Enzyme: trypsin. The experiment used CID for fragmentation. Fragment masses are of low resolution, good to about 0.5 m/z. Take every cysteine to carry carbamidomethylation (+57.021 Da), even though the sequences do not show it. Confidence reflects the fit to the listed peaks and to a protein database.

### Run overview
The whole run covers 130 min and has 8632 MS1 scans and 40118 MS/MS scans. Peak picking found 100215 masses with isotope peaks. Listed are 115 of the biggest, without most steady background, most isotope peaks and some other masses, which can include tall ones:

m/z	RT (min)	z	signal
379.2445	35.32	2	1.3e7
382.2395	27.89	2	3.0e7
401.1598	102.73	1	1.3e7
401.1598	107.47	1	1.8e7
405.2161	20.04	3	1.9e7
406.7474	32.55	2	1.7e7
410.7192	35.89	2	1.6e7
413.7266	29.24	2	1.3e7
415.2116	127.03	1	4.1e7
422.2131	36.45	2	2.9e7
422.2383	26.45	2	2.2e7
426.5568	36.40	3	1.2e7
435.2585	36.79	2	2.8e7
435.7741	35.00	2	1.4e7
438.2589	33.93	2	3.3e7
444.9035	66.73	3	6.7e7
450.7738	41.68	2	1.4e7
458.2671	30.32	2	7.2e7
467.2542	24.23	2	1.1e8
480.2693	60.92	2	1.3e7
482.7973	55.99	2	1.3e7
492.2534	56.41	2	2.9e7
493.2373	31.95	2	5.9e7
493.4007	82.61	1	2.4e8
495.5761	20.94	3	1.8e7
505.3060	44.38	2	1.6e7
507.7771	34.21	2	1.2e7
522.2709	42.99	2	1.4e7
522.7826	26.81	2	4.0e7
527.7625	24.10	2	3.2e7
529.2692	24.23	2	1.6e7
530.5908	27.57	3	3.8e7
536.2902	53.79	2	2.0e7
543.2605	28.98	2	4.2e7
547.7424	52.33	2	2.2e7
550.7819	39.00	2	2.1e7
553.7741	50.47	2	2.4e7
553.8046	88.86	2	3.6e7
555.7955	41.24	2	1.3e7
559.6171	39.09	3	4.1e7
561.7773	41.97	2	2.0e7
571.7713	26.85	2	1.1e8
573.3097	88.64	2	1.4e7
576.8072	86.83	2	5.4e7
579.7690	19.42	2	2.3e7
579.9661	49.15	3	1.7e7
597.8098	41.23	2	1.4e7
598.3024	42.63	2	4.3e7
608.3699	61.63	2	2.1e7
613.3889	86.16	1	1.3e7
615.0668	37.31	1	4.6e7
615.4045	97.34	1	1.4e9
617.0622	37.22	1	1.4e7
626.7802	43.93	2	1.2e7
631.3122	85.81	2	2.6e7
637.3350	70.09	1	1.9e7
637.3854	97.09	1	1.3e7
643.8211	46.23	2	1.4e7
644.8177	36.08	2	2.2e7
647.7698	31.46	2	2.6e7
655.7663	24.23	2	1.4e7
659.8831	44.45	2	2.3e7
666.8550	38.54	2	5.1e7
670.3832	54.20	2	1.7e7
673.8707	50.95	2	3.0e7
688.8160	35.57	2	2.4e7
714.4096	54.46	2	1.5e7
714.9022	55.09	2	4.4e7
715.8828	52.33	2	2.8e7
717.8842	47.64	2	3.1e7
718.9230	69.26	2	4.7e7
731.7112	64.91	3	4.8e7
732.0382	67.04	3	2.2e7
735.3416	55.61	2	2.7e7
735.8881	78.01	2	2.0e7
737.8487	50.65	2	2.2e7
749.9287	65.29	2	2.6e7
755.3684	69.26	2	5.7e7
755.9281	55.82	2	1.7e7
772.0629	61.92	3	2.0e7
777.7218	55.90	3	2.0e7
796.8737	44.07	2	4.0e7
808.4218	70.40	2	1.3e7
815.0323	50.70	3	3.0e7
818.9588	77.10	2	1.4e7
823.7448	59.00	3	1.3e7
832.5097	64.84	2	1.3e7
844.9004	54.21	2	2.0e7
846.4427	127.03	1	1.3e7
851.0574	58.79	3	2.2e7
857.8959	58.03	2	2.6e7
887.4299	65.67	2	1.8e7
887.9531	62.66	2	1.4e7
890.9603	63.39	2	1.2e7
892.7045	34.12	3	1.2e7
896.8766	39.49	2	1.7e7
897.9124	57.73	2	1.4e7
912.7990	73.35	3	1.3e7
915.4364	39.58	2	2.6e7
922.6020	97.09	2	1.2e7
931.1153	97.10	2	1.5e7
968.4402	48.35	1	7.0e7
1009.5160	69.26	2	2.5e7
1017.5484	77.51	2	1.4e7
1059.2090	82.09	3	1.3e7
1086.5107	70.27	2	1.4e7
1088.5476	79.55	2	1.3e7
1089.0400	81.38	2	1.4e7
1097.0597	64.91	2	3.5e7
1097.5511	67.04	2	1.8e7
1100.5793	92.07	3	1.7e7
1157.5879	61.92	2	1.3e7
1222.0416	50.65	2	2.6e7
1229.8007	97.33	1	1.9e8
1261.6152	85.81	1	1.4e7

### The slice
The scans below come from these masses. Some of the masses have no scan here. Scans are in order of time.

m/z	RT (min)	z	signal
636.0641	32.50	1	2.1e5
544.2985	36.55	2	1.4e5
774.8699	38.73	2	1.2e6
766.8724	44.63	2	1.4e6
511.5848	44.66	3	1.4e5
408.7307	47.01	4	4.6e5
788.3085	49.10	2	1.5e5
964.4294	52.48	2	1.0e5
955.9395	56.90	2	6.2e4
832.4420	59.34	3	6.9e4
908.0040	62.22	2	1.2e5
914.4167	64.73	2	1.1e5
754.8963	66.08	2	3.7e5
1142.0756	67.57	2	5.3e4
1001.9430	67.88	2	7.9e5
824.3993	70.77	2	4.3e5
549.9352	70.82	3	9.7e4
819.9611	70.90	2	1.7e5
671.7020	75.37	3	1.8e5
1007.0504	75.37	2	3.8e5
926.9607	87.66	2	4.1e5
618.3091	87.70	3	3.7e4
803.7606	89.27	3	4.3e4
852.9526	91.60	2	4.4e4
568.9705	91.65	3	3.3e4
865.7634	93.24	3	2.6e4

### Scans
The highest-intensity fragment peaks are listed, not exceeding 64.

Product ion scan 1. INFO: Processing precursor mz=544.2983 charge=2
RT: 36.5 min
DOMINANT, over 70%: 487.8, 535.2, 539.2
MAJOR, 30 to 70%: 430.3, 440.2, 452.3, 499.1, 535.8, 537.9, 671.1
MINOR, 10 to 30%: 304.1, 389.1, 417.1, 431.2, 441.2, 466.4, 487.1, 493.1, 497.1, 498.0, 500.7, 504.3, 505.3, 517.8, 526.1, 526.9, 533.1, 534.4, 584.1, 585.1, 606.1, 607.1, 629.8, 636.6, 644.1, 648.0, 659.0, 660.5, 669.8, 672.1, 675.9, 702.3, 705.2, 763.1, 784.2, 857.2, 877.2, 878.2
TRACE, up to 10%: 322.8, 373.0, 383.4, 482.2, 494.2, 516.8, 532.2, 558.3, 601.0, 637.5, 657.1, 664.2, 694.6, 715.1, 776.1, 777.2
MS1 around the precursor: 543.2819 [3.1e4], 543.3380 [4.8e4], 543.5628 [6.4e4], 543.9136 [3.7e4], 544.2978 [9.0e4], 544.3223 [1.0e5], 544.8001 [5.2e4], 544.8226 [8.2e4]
Assignments:
b3 304.1
a4 389.1
b4 417.1
y4 440.2
y4 isotope 441.2
y5 497.1
b5 504.3
p-18^2 535.2
y6 584.1
y6 isotope 585.1
y7 671.1
y7 isotope 672.1
y8 784.2
Leading candidate: VGFISSGPPAR
Confidence: 98%
Runners-up: none

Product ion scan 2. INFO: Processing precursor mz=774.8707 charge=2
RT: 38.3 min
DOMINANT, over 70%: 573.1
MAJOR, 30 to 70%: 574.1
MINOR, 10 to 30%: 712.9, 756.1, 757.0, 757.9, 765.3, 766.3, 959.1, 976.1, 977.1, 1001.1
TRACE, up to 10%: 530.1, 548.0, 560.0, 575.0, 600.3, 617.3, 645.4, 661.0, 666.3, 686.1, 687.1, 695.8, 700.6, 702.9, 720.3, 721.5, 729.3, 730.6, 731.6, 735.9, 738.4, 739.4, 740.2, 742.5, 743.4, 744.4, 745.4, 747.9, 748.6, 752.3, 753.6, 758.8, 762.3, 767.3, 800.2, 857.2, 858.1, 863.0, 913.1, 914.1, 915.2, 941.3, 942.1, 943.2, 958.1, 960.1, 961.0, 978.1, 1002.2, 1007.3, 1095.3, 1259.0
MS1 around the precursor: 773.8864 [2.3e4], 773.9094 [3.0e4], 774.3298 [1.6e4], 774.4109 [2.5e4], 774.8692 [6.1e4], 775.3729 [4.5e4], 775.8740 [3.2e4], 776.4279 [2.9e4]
Assignments:
b5-18 530.1
b5 548.0
y5 573.1
y5 isotope 574.1
y6 686.1
y7 800.2
b8 863.0
y8 914.1
y8 isotope 915.2
b9-18 958.1
b9-17 959.1
b9-17 isotope 960.1
b9 976.1
b9 isotope 977.1
y9 1001.1
Leading candidate: AM[Oxidation]ESISNNIPSVDR
Confidence: 99%
Runners-up: none

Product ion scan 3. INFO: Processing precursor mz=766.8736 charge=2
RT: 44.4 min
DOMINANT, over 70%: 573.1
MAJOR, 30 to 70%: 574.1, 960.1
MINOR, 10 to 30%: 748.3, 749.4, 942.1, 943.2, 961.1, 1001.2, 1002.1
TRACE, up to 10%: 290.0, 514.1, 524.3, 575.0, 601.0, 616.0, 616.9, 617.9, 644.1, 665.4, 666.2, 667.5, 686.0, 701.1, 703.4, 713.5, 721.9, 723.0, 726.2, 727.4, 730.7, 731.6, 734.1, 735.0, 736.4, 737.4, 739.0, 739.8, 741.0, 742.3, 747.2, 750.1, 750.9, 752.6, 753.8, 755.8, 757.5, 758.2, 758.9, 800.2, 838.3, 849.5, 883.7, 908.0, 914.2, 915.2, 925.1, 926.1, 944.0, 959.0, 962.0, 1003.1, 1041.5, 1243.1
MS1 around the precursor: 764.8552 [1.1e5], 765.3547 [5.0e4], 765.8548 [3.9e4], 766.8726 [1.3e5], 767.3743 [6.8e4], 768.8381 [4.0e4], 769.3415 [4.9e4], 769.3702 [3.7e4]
Compared with scan 2, the neutral mass is about 15.99 Da lighter. Recurring here: that scan's y5, y6, y7, y8 and y9. Moved by the same mass: scan 2's b9 to 960.1.
Assignments:
y2 290.0
b5-18 514.1
y5 573.1
y5 isotope 574.1
y6 686.0
y7 800.2
y8 914.2
b9-18 942.1
b9-17 943.2
b9-17 isotope 944.0
b9 960.1
b9 isotope 961.1
y9 1001.2
Leading candidate: AMESISNNIPSVDR
Confidence: 99%
Runners-up: none

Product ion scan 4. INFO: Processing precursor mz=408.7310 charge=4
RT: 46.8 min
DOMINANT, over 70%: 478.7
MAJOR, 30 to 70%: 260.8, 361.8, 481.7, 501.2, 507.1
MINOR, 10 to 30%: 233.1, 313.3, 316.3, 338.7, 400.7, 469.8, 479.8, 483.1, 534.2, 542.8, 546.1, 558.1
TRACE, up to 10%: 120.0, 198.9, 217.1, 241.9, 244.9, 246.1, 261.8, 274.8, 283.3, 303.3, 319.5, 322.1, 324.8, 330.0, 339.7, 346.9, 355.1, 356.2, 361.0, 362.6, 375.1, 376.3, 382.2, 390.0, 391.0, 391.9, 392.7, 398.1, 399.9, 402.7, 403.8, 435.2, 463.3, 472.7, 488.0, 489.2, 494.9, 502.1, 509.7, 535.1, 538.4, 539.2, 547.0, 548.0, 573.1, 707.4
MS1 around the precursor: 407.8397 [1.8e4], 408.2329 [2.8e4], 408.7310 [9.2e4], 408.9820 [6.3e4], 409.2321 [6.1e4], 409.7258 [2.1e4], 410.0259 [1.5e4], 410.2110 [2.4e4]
Assignments:
imm F 120.0
y2 246.1
b5^2 274.8
y5^2 313.3
b3 322.1
b6^2 338.7
y6^2 361.8
y3 375.1
y10^3 399.9
b4 435.2
y8-18^2 469.8
y8^2 478.7
y13^3 507.1
y9^2 542.8
Leading candidate: LAHLLQFSPHLEAR
Confidence: 99%
Runners-up: none

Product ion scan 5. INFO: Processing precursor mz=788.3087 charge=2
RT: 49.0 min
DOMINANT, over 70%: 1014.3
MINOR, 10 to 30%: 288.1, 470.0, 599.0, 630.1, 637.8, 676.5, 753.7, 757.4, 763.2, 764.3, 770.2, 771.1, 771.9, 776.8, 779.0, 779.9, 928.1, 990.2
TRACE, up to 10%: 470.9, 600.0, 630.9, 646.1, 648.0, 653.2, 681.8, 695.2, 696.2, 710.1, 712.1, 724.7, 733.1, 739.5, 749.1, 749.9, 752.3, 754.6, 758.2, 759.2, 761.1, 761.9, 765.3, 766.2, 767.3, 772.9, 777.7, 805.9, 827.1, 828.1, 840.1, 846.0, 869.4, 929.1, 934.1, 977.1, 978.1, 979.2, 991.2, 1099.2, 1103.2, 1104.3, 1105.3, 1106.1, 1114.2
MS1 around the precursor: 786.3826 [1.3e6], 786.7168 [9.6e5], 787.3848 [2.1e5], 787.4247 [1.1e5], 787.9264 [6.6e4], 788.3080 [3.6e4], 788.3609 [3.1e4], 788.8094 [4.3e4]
Assignments:
y3 470.0
y4 599.0
y4 isotope 600.0
b5-18 630.1
y9^2 637.8
b5 648.0
y10^2 or y5-17 695.2
y5 712.1
b6 749.1
p-18^2 779.0
p-17^2 779.9
y6 827.1
b7-18 846.0
y7 928.1
b8 977.1
b9 1106.1
y8 1114.2
Leading candidate: GEDCWTDIEYCK
Confidence: 98%
Runners-up: none

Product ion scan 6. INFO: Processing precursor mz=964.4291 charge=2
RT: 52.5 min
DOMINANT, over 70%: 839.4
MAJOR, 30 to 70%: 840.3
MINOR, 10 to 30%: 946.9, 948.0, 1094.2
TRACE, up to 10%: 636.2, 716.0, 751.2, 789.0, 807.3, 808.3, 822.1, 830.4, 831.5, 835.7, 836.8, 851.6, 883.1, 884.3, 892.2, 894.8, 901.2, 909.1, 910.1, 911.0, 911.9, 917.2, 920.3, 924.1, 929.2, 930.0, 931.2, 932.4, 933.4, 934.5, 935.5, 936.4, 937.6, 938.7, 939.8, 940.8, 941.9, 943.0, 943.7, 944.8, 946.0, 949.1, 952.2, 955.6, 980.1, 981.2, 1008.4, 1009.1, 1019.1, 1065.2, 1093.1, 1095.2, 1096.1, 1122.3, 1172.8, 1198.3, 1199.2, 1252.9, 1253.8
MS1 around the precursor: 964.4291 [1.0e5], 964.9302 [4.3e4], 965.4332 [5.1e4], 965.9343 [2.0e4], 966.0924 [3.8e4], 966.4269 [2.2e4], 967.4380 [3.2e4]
Assignments:
y6 636.2
y7 751.2
a7 807.3
y8 822.1
y16^2 839.4
y9 909.1
y9 isotope 910.1
y10 980.1
y10 isotope 981.2
b9 1019.1
Leading candidate: YSPN[Deamidated]GEWIASADASGM[Oxidation]VR
Confidence: 40%
Runners-up: anything else 60%

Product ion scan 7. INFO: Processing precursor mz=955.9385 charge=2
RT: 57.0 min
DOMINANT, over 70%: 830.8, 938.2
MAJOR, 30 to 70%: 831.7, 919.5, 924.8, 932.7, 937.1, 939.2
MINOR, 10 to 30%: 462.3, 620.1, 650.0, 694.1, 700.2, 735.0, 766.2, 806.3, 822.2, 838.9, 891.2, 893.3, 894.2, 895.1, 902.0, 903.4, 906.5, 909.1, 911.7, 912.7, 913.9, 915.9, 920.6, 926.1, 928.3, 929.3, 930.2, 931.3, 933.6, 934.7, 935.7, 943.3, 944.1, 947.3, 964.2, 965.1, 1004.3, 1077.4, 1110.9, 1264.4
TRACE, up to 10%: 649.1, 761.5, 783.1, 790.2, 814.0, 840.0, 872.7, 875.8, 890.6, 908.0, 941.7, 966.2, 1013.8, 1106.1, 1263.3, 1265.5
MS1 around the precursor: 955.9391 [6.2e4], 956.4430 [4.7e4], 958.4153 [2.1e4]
Assignments:
y6 or a6 620.1
y8 806.3
y16^2 830.8
y9 893.3
y9 isotope 894.2
b8-18 929.3
y10 964.2
y10 isotope 965.1
y11 1077.4
Leading candidate: YSPNGEWIASADASGMVR
Confidence: 99%
Runners-up: none

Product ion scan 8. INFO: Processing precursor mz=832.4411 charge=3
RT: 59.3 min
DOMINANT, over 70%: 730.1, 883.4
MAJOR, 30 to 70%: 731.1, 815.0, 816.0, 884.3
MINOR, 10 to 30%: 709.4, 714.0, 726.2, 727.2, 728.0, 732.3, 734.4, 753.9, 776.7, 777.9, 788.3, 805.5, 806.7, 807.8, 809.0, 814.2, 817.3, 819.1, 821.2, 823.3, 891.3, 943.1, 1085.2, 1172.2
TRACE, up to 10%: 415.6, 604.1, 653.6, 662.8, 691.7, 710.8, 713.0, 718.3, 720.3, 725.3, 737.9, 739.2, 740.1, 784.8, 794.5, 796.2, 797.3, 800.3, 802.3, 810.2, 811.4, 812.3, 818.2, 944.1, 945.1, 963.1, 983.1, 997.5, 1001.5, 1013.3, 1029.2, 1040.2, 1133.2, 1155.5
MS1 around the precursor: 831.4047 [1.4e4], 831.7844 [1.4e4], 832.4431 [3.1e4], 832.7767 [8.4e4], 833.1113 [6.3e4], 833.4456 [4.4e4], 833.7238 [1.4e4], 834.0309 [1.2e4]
Assignments:
b15^2 691.7
y6-17 713.0
b16^2 or b8 727.2
y6 730.1
y6 isotope 731.1
y14^2 734.4
b17^2 776.7
y15^2 784.8
b19^2 883.4
y8 943.1
y8 isotope 944.1
y20^2 1013.3
b12 1085.2
b13 1172.2
Leading candidate: IISGVAEGVTTGSPIAVNVPNTDQR
Confidence: 90%
Runners-up: none

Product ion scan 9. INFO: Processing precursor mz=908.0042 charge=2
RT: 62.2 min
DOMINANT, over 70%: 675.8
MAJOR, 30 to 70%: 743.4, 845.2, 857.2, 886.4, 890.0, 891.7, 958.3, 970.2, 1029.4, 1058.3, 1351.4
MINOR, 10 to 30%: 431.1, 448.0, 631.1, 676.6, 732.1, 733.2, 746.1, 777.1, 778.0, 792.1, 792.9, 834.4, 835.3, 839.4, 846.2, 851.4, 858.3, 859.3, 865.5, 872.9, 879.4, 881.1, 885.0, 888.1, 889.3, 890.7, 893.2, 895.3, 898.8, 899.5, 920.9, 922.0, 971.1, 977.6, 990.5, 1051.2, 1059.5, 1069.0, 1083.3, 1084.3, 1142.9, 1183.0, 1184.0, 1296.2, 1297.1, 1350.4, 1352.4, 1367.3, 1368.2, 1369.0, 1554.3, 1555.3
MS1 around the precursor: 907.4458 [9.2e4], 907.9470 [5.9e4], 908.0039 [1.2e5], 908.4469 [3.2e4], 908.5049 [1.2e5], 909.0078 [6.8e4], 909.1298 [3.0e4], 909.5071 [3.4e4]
Assignments:
y4 431.1
y13^2 675.8
b7 732.1
b7 isotope 733.2
b8 845.2
b8 isotope 846.2
y8 857.2
y8 isotope 858.3
p-18^2 898.8
b9 958.3
y9 970.2
y9 isotope 971.1
Leading candidate: YVSDPGLILGQQIAVNK
Confidence: 99%
Runners-up: none

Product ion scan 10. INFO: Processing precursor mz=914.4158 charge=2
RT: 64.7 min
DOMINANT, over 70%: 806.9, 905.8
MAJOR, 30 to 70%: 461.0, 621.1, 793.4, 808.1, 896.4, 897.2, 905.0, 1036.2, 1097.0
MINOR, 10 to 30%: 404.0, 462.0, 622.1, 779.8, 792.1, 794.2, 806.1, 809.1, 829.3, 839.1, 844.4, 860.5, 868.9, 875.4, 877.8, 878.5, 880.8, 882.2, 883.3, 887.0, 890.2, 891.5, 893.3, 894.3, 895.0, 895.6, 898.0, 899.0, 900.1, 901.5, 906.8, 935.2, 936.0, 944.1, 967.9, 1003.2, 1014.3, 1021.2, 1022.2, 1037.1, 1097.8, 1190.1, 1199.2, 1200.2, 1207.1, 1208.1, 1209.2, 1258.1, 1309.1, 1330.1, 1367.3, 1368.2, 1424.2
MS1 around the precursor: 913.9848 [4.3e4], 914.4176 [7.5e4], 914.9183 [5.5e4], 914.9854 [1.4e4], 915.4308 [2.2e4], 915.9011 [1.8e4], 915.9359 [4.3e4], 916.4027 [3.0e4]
Assignments:
y3 404.0
y4 461.0
y4 isotope 462.0
y5 621.1
y5 isotope 622.1
y12^2 779.8
b7 792.1
y6 806.9
y6 isotope 808.1
y13^2 829.3
b8 893.3
p-18^2 905.0
y7 935.2
y7 isotope 936.0
b9-18 1003.2
b9 1021.2
b9 isotope 1022.2
y8 1036.2
y8 isotope 1037.1
y9 1199.2
y9 isotope 1200.2
y10 1330.1
b11 1367.3
b11 isotope 1368.2
b12 1424.2
Leading candidate: AVVLDMYTQWCGPCK
Confidence: 99%
Runners-up: none

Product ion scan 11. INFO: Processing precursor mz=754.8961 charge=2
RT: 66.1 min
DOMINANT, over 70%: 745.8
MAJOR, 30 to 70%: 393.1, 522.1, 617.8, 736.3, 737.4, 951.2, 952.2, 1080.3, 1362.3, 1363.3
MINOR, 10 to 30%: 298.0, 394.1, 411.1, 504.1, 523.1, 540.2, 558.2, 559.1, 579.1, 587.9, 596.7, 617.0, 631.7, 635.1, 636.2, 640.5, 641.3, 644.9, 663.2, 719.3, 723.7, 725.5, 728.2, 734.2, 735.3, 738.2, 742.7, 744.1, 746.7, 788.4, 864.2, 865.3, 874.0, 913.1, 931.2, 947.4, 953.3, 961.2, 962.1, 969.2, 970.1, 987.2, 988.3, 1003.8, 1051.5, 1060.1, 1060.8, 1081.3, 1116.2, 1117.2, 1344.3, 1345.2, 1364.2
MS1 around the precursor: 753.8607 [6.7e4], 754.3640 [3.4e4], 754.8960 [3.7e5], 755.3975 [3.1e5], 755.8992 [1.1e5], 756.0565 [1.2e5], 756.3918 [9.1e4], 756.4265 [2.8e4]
Assignments:
b3-18 298.0
y3 393.1
y3 isotope 394.1
b4-18 411.1
y4-18 504.1
y4 522.1
y4 isotope 523.1
b5-18 540.2
b5 558.2
y5-18 or a6 617.0
y5 635.1
b6 644.9
y6 736.3
p-18^2 745.8
y7 864.2
b8 874.0
y8 951.2
y8 isotope 952.2
b9-18 969.2
b9 987.2
b9 isotope 988.3
y9 1080.3
y9 isotope 1081.3
b10 1116.2
b10 isotope 1117.2
b12-18 1344.3
b12 1362.3
b12 isotope 1363.3
Leading candidate: DLSLESQTIEFVK
Confidence: 99%
Runners-up: none

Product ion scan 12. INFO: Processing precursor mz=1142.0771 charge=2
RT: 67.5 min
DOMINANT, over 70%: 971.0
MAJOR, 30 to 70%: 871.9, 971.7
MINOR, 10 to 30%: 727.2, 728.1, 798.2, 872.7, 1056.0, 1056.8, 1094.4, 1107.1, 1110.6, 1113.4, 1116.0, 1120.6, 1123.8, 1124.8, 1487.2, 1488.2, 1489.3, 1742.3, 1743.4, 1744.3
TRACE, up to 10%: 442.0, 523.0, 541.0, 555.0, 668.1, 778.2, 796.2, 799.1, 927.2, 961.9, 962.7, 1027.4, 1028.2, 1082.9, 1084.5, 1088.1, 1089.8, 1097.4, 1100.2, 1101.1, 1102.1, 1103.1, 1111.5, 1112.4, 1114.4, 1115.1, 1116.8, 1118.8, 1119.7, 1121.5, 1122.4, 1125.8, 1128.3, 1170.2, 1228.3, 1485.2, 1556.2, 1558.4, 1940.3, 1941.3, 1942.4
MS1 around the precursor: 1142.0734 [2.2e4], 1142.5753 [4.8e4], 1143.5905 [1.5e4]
Assignments:
b6-18 523.0
b6 541.0
y6 727.2
y6 isotope 728.1
b9-18 778.2
b9 796.2
y7 798.2
y7 isotope 799.1
y16^2 871.9
y8 927.2
y18-18^2 961.9
y18^2 971.0
y19^2 1027.4
y20^2 1056.0
y9 or b12 1113.4
Leading candidate: TAGLPTPGTPYGGWEAPNVELR
Confidence: 99%
Runners-up: none

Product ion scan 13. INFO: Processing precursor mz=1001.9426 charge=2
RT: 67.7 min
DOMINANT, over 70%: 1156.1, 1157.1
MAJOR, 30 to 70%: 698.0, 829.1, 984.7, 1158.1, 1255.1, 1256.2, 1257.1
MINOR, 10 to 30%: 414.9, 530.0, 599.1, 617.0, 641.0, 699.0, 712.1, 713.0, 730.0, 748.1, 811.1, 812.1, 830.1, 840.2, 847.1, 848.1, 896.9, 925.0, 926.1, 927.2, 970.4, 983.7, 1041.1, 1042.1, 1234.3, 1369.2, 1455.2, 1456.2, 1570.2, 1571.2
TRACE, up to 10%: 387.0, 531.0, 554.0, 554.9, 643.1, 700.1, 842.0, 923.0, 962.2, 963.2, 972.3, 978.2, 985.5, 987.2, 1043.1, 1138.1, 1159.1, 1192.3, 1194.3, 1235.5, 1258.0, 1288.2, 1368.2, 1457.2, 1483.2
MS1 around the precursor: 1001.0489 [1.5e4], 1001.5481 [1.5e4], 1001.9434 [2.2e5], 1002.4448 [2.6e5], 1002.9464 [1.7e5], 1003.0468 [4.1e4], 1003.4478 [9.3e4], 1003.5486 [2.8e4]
Assignments:
b4-18 414.9
b5-18 530.0
b5-18 isotope 531.0
y4 554.0
b6-18 617.0
y5 641.0
y6 698.0
y6 isotope 699.0
b7-18 730.0
b7 748.1
y7 811.1
y7 isotope 812.1
b8-18 829.1
b8-18 isotope 830.1
b8 847.1
b8 isotope 848.1
y8 926.1
y8 isotope 927.2
b9 962.2
y9 1041.1
y9 isotope 1042.1
y10 1156.1
y10 isotope 1157.1
b11 1192.3
y11 1255.1
y11 isotope 1256.2
y12 1368.2
Leading candidate: EFGVDSLVDDDLGSDYEK
Confidence: 99%
Runners-up: none

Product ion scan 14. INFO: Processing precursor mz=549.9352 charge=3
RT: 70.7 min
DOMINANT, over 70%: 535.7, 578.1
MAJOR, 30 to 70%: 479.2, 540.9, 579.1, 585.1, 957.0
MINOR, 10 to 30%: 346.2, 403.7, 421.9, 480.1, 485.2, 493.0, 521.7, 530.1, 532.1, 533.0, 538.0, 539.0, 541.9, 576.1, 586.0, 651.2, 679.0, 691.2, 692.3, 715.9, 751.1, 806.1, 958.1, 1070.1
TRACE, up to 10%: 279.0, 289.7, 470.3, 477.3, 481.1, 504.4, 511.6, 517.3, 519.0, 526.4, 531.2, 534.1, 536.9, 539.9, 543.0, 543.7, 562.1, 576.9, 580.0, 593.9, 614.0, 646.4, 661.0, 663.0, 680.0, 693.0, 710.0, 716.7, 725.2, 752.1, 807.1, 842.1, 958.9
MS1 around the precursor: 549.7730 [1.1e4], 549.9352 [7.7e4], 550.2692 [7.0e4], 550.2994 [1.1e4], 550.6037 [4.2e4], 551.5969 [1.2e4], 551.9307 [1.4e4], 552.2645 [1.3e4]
Assignments:
y5^2 289.7
y6^2 346.2
y7^2 403.7
b7^2 421.9
y4 or b8^2 479.2
y8^2 485.2
b4 493.0
y9-18^2 511.6
b9^2 535.7
p-18^3 543.7
b10-18^2 576.1
y5 578.1
y5 isotope 579.1
b10^2 585.1
b6-18 661.0
b6 679.0
b6 isotope 680.0
y6 691.2
y12^2 692.3
b12^2 715.9
b13^2 751.1
y7 806.1
b7 842.1
b8 957.0
b8 isotope 958.1
Leading candidate: YTVEDAYDIVNFAK
Confidence: 99%
Runners-up: none

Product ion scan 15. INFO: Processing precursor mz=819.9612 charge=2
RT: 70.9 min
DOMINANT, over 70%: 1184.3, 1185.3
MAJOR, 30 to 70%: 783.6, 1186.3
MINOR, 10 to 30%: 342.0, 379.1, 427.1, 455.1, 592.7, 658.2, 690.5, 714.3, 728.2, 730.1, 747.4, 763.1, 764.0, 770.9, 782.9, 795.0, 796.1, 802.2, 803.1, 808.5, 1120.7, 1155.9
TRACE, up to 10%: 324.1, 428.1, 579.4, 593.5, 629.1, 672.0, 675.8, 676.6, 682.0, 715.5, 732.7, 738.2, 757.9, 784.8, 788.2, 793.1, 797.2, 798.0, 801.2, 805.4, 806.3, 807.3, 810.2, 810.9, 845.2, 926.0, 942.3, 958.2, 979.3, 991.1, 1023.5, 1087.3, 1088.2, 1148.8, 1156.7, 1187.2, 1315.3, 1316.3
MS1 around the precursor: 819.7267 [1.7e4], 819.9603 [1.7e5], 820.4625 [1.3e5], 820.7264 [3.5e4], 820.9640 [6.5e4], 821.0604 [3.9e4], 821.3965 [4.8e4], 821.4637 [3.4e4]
Assignments:
b3 324.1
a4 427.1
b4 455.1
y11^2 592.7
y6 629.1
y12^2 658.2
y7 730.1
y14^2 763.1
b7 810.2
p-18^2 810.9
y9 958.2
y10 1087.3
y11 1184.3
y11 isotope 1185.3
y12 1315.3
y12 isotope 1316.3
Leading candidate: LPLMPEEVTGLQALK
Confidence: 99%
Runners-up: none

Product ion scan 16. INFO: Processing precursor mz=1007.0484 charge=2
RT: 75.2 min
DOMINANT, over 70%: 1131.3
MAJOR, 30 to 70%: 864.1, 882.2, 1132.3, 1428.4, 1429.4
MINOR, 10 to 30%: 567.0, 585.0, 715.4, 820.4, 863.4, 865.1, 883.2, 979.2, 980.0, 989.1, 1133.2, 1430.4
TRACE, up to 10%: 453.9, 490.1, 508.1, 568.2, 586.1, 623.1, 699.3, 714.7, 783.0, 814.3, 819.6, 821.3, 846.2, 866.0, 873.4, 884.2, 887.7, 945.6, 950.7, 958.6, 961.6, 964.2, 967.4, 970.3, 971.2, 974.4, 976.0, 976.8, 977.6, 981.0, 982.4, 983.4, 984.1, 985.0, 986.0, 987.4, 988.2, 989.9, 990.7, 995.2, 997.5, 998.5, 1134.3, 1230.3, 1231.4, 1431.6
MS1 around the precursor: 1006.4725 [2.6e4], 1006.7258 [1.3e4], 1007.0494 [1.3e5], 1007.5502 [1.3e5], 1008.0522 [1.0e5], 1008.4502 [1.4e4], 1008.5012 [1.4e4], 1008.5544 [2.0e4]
Assignments:
b5-18 453.9
b6-18 567.0
b6-18 isotope 568.2
b6 585.0
b6 isotope 586.1
y7 699.3
y14^2 714.7
b8 783.0
y8 814.3
y16^2 820.4
y17^2 863.4
b9-18 864.1
b9-18 isotope 865.1
b9 882.2
b9 isotope 883.2
b10 979.2
y11 1131.3
y11 isotope 1132.3
y14 1428.4
y14 isotope 1429.4
Leading candidate: ATDSPLPTVPGYDVAGLVIK
Confidence: 99%
Runners-up: none

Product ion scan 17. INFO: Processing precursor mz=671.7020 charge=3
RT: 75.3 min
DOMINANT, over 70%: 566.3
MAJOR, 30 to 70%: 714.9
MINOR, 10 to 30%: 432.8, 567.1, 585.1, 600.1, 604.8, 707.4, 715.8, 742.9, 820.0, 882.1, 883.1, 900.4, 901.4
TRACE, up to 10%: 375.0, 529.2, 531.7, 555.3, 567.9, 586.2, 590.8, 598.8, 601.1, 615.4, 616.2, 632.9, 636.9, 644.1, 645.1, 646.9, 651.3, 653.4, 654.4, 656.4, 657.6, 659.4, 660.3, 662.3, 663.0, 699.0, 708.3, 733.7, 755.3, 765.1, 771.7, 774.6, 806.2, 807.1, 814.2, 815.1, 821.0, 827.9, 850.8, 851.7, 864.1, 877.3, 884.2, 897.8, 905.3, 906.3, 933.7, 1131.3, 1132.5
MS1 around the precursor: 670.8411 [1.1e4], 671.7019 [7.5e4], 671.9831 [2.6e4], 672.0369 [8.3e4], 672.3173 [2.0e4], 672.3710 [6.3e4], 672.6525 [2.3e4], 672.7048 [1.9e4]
Same neutral mass as scan 16, at another charge and at about the same time. Shared peaks include scan 16's b6, b9, y8, y11, y14^2 and y16^2.
Assignments:
b4 375.0
y5 529.2
y11^2 566.3
b6 585.1
y6 or b12^2 600.1
b14^2 707.4
y14^2 714.9
b15^2 742.9
y8 814.2
y8 isotope 815.1
y16^2 820.0
b18^2 877.3
b9 882.1
b9 isotope 883.1
y11 1131.3
y11 isotope 1132.5
Leading candidate: ATDSPLPTVPGYDVAGLVIK
Confidence: 90%
Runners-up: none

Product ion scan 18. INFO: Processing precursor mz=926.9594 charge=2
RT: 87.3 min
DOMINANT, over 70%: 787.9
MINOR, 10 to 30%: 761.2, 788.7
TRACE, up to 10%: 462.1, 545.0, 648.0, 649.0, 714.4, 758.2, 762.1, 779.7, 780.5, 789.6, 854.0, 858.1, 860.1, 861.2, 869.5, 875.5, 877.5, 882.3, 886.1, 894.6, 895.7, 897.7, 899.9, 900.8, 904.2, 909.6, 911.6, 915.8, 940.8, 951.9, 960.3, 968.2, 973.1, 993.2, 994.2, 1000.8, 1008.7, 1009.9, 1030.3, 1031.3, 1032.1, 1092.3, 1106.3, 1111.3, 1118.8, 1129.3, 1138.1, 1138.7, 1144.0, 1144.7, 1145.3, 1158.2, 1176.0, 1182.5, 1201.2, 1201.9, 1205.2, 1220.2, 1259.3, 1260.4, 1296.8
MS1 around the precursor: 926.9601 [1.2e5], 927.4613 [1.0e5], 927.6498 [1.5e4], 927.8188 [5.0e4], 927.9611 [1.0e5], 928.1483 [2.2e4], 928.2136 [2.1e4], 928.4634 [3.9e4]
Assignments:
y4 462.1
y5 648.0
y6 761.2
y6 isotope 762.1
y14^2 787.9
y7 860.1
y7 isotope 861.2
b9 993.2
y9 1030.3
b10 1092.3
y10 1145.3
b11 1205.2
Leading candidate: DYPFANDGLVLWDSIK
Confidence: 99%
Runners-up: none

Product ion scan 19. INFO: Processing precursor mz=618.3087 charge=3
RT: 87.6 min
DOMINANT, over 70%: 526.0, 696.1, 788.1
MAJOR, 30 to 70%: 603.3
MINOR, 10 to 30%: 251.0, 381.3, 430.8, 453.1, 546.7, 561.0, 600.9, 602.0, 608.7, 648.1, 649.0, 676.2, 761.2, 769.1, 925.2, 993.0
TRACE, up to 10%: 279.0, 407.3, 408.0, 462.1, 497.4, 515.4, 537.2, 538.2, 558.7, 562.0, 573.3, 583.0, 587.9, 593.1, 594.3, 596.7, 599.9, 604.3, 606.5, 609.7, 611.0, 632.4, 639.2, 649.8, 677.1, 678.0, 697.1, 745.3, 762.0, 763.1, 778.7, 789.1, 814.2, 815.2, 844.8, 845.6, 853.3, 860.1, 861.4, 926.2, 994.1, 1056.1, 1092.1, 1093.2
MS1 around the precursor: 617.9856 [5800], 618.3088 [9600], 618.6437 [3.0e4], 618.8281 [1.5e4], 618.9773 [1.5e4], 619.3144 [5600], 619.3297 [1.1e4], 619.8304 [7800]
The same neutral mass as scan 18, at another charge and at about the same time. Recurring here: that scan's y4, y5, y6 and y14^2.
Assignments:
a2 251.0
b2 279.0
y6^2 381.3
y7^2 430.8
y4 462.1
b10^2 546.7
y10^2 573.3
b11-18^2 or b5 594.3
b11^2 603.3
y5 648.1
y5 isotope 649.0
b12^2 696.1
y6 761.2
y6 isotope 762.0
y14^2 788.1
y7 or y15-18^2 860.1
Leading candidate: DYPFANDGLVLWDSIK
Confidence: 99%
Runners-up: none

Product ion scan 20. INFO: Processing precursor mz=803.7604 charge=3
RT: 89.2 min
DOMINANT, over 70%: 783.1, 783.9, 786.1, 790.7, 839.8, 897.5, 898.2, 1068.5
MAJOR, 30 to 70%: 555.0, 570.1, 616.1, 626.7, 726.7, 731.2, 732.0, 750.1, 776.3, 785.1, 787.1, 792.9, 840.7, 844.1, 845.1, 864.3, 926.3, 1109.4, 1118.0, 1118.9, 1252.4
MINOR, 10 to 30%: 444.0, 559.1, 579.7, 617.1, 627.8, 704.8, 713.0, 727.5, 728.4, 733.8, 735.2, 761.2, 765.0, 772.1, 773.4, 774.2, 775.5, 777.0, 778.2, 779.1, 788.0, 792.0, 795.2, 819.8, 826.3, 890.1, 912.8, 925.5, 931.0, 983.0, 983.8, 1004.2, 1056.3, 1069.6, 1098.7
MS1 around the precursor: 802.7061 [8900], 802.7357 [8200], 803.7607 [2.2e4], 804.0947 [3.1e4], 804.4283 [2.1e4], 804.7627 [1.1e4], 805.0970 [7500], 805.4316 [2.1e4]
Assignments:
y4 444.0
y5 559.1
y6 616.1
y6 isotope 617.1
y12^2 626.7
y7-18 713.0
b12^2 726.7
y7 731.2
b13^2 783.1
b14^2 839.8
y8 844.1
b15^2 897.5
b16^2 926.3
b17^2 983.8
y10 1056.3
b19^2 1068.5
b20^2 1118.0
y12 1252.4
Leading candidate: RMPTFFETFPVVLIDGDGIVR
Confidence: 99%
Runners-up: none

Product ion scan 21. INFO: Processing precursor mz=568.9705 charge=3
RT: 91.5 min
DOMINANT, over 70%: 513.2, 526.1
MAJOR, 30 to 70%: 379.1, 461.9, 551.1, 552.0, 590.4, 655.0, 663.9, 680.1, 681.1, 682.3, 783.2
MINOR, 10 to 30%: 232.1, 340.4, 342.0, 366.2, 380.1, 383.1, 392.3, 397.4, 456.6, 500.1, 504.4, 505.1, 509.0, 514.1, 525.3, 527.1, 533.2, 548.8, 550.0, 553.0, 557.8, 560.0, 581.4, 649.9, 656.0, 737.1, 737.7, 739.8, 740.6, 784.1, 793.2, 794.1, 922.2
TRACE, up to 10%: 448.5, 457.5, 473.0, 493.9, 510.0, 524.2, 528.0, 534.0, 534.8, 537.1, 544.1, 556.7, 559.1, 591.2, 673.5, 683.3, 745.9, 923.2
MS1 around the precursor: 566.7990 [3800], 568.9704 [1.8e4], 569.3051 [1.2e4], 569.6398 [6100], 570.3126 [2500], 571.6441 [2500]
Assignments:
y2 232.1
b3 342.0
y3 379.1
y3 isotope 380.1
b7^2 397.4
y7^2 456.6
b8^2 461.9
y8^2 513.2
y4 526.1
y4 isotope 527.1
b10^2 590.4
y5 655.0
y5 isotope 656.0
b11^2 663.9
b6 680.1
b6 isotope 681.1
y11^2 682.3
b12^2 737.1
y12^2 739.8
y6 783.2
y6 isotope 784.1
b7 793.2
b7 isotope 794.1
b8 922.2
b8 isotope 923.2
Leading candidate: ILDPLQLEQEFFGR
Confidence: 99%
Runners-up: none

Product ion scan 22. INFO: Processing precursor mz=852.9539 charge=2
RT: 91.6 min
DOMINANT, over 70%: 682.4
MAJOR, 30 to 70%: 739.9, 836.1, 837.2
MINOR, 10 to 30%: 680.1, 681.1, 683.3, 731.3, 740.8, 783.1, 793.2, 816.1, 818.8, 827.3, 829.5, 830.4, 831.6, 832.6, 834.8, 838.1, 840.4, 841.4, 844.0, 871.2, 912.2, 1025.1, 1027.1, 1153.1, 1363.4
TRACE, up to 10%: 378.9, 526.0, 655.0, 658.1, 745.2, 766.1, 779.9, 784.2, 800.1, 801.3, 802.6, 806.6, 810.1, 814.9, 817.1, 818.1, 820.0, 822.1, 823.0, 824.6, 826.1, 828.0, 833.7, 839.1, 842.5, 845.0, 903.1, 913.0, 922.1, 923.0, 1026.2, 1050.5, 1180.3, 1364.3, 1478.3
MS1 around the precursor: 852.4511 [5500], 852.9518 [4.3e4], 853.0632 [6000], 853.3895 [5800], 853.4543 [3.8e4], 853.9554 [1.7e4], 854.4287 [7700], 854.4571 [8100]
Same neutral mass as scan 21, at another charge and at about the same time. Recurring here: that scan's b7, b8, y3, y4, y5, y6, y11^2 and y12^2.
Assignments:
y3 378.9
y4 526.0
y5 655.0
b6 680.1
y11^2 682.4
y12^2 739.9
y6-17 766.1
y6 783.1
y6 isotope 784.2
b7 793.2
p-18^2 844.0
y7 912.2
b8 922.1
y8 1025.1
y8 isotope 1026.2
b9 1050.5
y9 1153.1
y11 1363.4
y11 isotope 1364.3
y12 1478.3
Leading candidate: ILDPLQLEQEFFGR
Confidence: 99%
Runners-up: none

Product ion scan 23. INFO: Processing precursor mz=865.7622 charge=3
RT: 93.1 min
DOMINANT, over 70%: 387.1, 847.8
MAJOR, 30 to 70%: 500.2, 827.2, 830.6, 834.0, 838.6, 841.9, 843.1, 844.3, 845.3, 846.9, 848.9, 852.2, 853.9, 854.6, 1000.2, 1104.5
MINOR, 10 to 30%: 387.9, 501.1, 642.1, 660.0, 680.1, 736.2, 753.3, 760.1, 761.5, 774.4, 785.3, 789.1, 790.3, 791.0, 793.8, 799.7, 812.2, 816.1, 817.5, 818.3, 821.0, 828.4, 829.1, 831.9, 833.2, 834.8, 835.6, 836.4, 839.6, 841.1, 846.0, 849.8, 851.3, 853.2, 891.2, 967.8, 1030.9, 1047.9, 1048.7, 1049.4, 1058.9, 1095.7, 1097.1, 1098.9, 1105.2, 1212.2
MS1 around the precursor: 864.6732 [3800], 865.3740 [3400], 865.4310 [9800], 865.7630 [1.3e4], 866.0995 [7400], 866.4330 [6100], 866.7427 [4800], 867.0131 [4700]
Assignments:
y3 387.1
y3 isotope 387.9
y4 500.2
y4 isotope 501.1
b9-18 812.2
y15^2 847.8
b20^2 967.8
b11 1000.2
b21^2 1047.9
b22^2 1104.5
Leading candidate: VFSPEAGAAAVIVFFGANDACLPDR selected as M+1
Confidence: 55%
Runners-up: anything else 45%

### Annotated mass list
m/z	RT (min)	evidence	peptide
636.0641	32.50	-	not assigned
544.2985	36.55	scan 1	VGFISSGPPAR
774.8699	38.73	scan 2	AM[Oxidation]ESISNNIPSVDR
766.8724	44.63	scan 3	AMESISNNIPSVDR
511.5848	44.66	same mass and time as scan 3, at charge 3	AMESISNNIPSVDR
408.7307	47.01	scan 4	LAHLLQFSPHLEAR
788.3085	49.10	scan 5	GEDCWTDIEYCK
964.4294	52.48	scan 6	YSPN[Deamidated]GEWIASADASGM[Oxidation]VR (only a guess)
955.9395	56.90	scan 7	YSPNGEWIASADASGMVR
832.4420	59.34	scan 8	IISGVAEGVTTGSPIAVNVPNTDQR
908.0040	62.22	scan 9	YVSDPGLILGQQIAVNK
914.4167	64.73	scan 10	AVVLDMYTQWCGPCK
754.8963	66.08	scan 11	DLSLESQTIEFVK
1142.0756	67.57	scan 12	TAGLPTPGTPYGGWEAPNVELR
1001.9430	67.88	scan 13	EFGVDSLVDDDLGSDYEK
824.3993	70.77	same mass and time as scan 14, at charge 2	YTVEDAYDIVNFAK
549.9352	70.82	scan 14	YTVEDAYDIVNFAK
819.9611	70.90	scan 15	LPLMPEEVTGLQALK
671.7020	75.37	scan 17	ATDSPLPTVPGYDVAGLVIK
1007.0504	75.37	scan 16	ATDSPLPTVPGYDVAGLVIK
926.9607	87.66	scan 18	DYPFANDGLVLWDSIK
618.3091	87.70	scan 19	DYPFANDGLVLWDSIK
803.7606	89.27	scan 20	RMPTFFETFPVVLIDGDGIVR
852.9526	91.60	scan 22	ILDPLQLEQEFFGR
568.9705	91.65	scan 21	ILDPLQLEQEFFGR
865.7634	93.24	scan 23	VFSPEAGAAAVIVFFGANDACLPDR selected as M+1 (uncertain)